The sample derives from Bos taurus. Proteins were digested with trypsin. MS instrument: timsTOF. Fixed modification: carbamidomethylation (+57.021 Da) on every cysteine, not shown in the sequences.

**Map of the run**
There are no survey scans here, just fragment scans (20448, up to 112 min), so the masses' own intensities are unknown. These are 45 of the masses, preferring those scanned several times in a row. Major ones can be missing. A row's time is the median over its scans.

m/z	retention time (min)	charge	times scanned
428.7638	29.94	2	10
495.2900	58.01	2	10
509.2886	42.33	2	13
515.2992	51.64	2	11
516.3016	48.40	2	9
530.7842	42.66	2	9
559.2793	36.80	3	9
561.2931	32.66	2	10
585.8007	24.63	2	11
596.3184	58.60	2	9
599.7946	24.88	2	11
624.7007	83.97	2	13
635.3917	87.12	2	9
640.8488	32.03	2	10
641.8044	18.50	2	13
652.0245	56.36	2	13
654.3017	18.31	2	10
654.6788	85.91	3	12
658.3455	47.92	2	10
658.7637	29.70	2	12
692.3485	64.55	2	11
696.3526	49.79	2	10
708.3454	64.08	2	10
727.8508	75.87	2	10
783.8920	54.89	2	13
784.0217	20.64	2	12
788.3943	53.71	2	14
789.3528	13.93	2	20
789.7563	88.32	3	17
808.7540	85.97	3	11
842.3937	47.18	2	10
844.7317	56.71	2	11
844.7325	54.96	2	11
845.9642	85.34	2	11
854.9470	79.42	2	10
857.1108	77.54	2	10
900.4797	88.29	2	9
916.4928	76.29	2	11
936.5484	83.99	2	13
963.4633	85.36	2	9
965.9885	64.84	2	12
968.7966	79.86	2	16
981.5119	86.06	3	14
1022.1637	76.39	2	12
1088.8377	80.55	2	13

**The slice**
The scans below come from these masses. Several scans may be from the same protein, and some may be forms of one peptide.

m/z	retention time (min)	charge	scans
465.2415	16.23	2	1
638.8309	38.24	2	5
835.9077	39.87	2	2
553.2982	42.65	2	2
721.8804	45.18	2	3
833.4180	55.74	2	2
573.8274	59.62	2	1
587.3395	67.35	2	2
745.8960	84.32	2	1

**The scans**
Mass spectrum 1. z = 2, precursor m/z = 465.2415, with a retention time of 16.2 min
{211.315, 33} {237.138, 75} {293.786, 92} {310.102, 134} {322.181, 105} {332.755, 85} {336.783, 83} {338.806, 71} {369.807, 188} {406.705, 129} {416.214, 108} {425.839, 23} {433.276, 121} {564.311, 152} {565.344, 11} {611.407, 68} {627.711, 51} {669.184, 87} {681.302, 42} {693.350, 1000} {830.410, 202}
Interpreted peaks: 237.138 [b2], 406.705 [y6-H2O++], 564.311 [y4], 693.350 [y5], 830.410 [y6]
Assignment: VHEELFR
Confidence: 0.95
Source protein: MKI67 FHA domain-interacting nucleolar phosphoprotein (NIFK, Q3SZM1) (or a close relative)

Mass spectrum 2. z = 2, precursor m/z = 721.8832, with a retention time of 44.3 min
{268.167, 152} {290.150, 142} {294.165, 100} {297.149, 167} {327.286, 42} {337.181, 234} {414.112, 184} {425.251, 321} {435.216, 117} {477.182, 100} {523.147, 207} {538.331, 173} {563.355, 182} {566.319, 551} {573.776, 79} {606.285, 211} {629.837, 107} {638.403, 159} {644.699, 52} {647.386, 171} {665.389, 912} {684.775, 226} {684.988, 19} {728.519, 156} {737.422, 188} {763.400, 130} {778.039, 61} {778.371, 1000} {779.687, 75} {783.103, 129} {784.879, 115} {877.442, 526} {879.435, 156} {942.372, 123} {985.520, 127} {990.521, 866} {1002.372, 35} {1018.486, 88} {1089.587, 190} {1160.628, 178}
Interpreted peaks: 268.167 [PAV internal], 538.331 [a7], 566.319 [b7], 647.386 [b8-H2O], 665.389 [b8], 778.371 [y7], 877.442 [y8], 990.521 [y9], 1089.587 [y10], 1160.628 [y11]
Assignment: GAGPAVLVPEQGGYK
Confidence: 0.90
Source protein: TNF receptor-associated factor (TRAF3, E1BBH2)

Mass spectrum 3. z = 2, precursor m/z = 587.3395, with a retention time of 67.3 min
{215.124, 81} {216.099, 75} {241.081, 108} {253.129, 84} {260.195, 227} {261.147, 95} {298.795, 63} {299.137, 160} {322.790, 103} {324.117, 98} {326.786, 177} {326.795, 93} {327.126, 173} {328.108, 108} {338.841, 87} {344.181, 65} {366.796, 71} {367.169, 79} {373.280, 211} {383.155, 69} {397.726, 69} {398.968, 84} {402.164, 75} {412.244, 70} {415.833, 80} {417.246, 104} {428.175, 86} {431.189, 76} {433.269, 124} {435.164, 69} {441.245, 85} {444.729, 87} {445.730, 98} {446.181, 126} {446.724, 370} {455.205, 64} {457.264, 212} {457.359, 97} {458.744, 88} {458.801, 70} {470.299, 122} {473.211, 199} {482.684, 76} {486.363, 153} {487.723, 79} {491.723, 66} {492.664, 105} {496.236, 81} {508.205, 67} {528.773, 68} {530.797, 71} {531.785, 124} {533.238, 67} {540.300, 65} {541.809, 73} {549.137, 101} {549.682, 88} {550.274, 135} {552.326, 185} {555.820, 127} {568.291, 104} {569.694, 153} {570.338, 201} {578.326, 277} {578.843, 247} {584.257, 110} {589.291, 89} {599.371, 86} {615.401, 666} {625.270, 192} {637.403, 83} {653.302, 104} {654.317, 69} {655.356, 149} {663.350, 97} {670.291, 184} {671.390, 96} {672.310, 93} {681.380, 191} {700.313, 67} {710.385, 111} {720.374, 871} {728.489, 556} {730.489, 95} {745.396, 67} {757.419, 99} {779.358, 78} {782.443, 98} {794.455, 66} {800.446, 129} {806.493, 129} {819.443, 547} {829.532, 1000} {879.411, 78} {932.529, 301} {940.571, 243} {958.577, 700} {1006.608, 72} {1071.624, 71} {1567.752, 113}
Interpreted peaks: 216.099 [b2], 260.195 [y2], 327.126 [b3-H2O], 328.108 [b3-NH3], 344.181 [ETL internal], 373.280 [y3], 428.175 [b4-H2O], 446.181 [b4], 457.264 [TLEL internal], 486.363 [y4], 578.326 [parent-H2O++], 615.401 [y5], 670.291 [b6-H2O], 728.489 [y6], 829.532 [y7], 940.571 [y8-H2O], 958.577 [y8]
Assignment: NTETLELLLK
Confidence: 0.99
Source protein: Mitochondrial poly(A) polymerase (MTPAP, F1MSM5)

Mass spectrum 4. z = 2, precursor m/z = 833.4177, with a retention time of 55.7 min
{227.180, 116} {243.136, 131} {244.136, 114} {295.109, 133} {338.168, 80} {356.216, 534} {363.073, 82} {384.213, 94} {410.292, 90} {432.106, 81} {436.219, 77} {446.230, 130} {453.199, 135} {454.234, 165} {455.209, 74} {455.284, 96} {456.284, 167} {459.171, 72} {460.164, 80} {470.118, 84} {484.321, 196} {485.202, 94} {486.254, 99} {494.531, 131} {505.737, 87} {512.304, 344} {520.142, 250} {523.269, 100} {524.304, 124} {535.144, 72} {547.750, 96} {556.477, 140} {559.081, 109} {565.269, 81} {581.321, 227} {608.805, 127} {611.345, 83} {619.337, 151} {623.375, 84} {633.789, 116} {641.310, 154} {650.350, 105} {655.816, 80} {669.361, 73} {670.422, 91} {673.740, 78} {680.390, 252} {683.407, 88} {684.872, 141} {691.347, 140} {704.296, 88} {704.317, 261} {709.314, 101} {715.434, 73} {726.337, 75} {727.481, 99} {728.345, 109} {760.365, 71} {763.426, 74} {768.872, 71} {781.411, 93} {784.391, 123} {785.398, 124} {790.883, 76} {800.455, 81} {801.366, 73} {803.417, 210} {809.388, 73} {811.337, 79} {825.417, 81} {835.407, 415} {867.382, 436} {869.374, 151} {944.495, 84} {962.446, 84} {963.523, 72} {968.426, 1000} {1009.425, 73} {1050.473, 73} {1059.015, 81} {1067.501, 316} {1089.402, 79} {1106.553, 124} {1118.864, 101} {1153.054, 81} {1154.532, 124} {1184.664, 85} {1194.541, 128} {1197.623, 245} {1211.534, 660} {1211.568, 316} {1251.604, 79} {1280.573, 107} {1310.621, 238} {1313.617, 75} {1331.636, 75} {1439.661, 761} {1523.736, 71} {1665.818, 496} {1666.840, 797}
Interpreted peaks: 227.180 [b2], 356.216 [b3], 446.230 [y4], 455.284 [b4], 459.171 [EEEA internal], 512.304 [b5], 581.321 [b6-H2O], 655.816 [y12++], 680.390 [b7-H2O], 704.317 [y6], 867.382 [y7], 944.495 [b9-H2O], 968.426 [y8], 1050.473 [y9-NH3], 1067.501 [y9], 1154.532 [y10], 1194.541 [y11-NH3], 1211.568 [y11], 1310.621 [y12], 1331.636 [b12-H2O], 1439.661 [y13], 1665.818 [parent]
Assignment: LLEVGSVTYEEEAAR
Confidence: 0.99
Source protein: Rho guanine nucleotide exchange factor 37 (ARHGEF37, F1MJ96)

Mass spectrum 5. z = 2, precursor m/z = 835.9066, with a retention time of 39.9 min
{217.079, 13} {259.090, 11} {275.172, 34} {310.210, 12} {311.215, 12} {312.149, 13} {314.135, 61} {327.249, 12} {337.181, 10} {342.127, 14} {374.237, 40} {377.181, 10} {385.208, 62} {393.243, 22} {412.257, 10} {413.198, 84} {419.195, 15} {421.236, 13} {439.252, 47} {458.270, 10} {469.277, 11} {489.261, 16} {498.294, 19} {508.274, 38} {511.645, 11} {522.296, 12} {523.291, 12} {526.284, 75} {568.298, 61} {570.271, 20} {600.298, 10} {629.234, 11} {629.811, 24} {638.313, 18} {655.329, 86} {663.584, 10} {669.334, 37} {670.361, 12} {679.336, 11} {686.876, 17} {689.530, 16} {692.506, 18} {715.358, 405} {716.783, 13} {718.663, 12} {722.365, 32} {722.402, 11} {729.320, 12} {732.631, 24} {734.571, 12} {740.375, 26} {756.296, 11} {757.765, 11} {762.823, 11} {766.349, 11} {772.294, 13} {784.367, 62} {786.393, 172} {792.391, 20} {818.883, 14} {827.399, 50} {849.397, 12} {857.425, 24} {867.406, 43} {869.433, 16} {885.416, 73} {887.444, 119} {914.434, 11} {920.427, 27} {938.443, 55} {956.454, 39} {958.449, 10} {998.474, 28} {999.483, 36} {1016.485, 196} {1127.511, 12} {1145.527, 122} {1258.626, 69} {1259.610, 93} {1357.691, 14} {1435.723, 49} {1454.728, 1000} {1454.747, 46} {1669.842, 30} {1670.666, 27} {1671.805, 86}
Interpreted peaks: 217.079 [b2], 259.090 [EE internal], 275.172 [y2], 310.210 [PVL internal], 314.135 [b3], 342.127 [PED internal], 374.237 [y3], 385.208 [a4], 413.198 [b4], 439.252 [EPVL internal], 489.261 [y4], 498.294 [a5], 508.274 [b5-H2O], 526.284 [b5], 568.298 [PVLEE internal], 600.298 [y5-H2O], 629.811 [y11++], 655.329 [b6], 679.336 [y12++], 715.358 [y6], 766.349 [b7-H2O], 784.367 [b7], 786.393 [y7], 792.391 [y14++], 827.399 [parent-NH3++], 857.425 [a8], 867.406 [b8-H2O], 869.433 [y8-H2O], 885.416 [b8], 887.444 [y8], 938.443 [b9-H2O], 956.454 [b9], 998.474 [y9-H2O], 1016.485 [y9], 1127.511 [y10-H2O], 1145.527 [y10], 1258.626 [y11], 1357.691 [y12], 1454.747 [y13]
Assignment: SEPVLEETAPEDVQK
Confidence: 0.99
Source protein: Ras GTPase-activating protein-binding protein 1 (G3BP1, Q32LC7)

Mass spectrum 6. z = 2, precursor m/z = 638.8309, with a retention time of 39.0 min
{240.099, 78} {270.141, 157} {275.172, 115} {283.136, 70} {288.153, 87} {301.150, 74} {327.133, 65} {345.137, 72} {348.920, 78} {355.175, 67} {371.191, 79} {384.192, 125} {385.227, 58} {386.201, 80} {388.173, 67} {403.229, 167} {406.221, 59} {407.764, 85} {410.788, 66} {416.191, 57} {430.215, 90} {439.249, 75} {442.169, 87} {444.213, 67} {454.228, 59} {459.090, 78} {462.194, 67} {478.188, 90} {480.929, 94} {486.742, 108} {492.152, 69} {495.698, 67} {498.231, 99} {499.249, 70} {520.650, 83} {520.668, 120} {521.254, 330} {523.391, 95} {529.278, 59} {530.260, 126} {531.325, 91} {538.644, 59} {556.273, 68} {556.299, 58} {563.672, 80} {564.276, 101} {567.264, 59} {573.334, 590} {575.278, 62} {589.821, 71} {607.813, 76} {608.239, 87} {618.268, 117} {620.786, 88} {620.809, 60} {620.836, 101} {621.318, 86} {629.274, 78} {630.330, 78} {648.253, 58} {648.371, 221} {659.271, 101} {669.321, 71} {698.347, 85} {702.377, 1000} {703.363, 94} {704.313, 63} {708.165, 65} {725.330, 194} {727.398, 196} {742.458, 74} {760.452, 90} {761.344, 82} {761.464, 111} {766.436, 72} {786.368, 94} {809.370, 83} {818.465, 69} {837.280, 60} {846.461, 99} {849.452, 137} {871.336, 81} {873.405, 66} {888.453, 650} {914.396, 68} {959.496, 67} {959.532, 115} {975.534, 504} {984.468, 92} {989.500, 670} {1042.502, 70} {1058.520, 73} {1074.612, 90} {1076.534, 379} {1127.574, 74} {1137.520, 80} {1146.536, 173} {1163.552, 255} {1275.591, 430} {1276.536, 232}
Interpreted peaks: 270.141 [b3-H2O], 275.172 [y3], 288.153 [b3], 371.191 [b4-H2O], 386.201 [y4-NH3], 403.229 [y4], 462.194 [SSTW internal], 486.742 [y9-NH3++], 530.260 [y10-NH3++], 556.299 [y6-NH3], 573.334 [y6], 575.278 [b5], 702.377 [y7], 704.313 [b6], 761.344 [b7], 888.453 [y8], 984.468 [b9-H2O], 989.500 [y9], 1058.520 [y10-H2O], 1076.534 [y10], 1146.536 [y11-NH3], 1163.552 [y11]
Assignment: LSSTWEGIQAGK
Confidence: 0.99
Source protein: Transaldolase (TALDO1, G5E5C8)

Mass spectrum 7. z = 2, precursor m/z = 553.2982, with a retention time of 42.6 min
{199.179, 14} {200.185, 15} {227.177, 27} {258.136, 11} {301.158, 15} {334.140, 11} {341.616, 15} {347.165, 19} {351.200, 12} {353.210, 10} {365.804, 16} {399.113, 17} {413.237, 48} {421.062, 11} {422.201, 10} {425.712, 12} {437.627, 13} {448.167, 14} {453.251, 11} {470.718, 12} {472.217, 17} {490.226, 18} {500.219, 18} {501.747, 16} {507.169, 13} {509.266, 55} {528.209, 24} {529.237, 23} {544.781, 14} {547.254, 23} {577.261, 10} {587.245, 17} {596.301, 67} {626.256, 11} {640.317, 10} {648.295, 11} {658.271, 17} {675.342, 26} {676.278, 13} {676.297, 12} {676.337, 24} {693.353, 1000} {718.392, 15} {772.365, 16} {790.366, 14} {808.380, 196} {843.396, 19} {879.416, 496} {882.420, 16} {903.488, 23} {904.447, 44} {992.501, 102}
Interpreted peaks: 199.179 [a2], 227.177 [b2], 351.200 [y3], 413.237 [b4], 490.226 [PSGTF internal], 509.266 [y5], 544.781 [parent-NH3++], 596.301 [y6], 675.342 [y7-H2O], 693.353 [y7], 790.366 [y8-H2O], 808.380 [y8], 879.416 [y9], 992.501 [y10]
Assignment: LLADPSGTFGK
Confidence: 0.99
Source protein: Peroxiredoxin-5, mitochondrial (PRDX5, Q9BGI1)

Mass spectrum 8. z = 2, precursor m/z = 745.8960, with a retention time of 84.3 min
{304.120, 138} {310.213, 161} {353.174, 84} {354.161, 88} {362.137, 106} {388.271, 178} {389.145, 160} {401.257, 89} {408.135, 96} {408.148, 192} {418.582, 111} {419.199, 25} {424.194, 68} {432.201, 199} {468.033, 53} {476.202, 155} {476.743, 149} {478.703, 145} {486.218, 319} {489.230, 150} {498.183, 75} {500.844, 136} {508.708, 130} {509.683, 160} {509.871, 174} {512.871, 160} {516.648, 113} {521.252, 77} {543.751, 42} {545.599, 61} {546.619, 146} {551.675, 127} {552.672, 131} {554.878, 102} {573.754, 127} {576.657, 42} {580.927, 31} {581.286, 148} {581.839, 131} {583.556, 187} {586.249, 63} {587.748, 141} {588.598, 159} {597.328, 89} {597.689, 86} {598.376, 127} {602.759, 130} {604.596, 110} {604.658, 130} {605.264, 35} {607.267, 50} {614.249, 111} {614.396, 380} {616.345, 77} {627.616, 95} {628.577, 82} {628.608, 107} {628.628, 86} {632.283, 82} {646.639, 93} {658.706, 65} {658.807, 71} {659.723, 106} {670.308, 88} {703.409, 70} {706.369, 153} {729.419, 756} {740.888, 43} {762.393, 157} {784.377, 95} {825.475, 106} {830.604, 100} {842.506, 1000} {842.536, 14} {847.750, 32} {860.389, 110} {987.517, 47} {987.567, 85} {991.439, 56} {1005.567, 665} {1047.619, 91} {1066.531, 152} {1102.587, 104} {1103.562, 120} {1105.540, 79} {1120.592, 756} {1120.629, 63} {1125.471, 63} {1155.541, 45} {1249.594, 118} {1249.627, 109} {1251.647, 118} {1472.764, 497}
Interpreted peaks: 354.161 [b3-NH3], 408.135 [EDY internal], 486.218 [b4], 614.396 [y5], 729.419 [y6], 825.475 [y7-NH3], 842.506 [y7], 987.567 [y8-H2O], 991.439 [b8], 1005.567 [y8], 1102.587 [y9-H2O], 1103.562 [y9-NH3], 1120.592 [y9], 1249.627 [y10]
Assignment: QLEDYIDNLLVR
Confidence: 0.99
Source protein: Rab11 family-interacting protein 1 (RAB11FIP1, E1BKQ2)

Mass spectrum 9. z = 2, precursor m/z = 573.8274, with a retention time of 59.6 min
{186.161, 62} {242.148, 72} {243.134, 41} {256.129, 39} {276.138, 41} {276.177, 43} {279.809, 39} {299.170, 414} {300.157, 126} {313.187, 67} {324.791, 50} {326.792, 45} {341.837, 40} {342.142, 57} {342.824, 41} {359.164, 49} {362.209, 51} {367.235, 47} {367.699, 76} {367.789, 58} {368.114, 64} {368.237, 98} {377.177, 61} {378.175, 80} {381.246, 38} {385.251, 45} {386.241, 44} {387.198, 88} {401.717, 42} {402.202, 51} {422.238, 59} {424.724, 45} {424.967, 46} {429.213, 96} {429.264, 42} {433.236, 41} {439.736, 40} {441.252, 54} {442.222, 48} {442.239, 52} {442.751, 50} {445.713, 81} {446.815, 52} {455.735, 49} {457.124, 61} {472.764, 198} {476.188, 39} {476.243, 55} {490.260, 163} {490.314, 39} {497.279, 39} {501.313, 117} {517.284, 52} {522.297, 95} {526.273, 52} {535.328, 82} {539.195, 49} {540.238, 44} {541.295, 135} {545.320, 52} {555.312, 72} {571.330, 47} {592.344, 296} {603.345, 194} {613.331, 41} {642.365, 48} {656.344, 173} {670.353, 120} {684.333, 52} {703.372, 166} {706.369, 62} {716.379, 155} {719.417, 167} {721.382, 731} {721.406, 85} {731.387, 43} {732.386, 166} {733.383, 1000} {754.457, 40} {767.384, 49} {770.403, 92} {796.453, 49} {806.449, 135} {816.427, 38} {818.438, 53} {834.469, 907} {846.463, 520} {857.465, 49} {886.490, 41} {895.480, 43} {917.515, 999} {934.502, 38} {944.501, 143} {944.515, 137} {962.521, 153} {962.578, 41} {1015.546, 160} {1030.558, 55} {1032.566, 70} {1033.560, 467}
Interpreted peaks: 313.187 [b3], 422.238 [y3], 472.764 [y8-H2O++], 517.284 [y9++], 535.328 [y4], 555.312 [b5], 592.344 [y5], 703.372 [y6-H2O], 721.382 [y6], 834.469 [y7], 944.515 [y8-H2O], 962.521 [y8], 1015.546 [y9-H2O], 1033.560 [y9]
Assignment: LAQIEGLFQK
Confidence: 0.99
Source protein: Transmembrane 7 superfamily member 3 (TM7SF3, Q08DX3)
Probable second peptide in the scan: INAIEIISDR/2 at m/z 572.32, with 299.170 [b3], 377.177 [y3], 490.260 [y4], 541.295 [b5], 603.345 [y5], 732.386 [y6]

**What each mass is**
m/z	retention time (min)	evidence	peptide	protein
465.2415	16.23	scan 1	VHEELFR	NIFK (or a close relative)
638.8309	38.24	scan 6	LSSTWEGIQAGK	TALDO1
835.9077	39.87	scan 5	SEPVLEETAPEDVQK	G3BP1
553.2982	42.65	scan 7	LLADPSGTFGK	PRDX5
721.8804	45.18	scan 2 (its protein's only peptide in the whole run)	GAGPAVLVPEQGGYK	TRAF3 (rests on one peptide)
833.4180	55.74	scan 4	LLEVGSVTYEEEAAR	ARHGEF37
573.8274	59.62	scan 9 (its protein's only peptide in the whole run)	LAQIEGLFQK	TM7SF3 (rests on one peptide)
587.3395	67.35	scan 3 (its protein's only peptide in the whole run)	NTETLELLLK	MTPAP (rests on one peptide)
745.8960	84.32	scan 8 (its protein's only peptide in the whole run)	QLEDYIDNLLVR	RAB11FIP1 (rests on one peptide)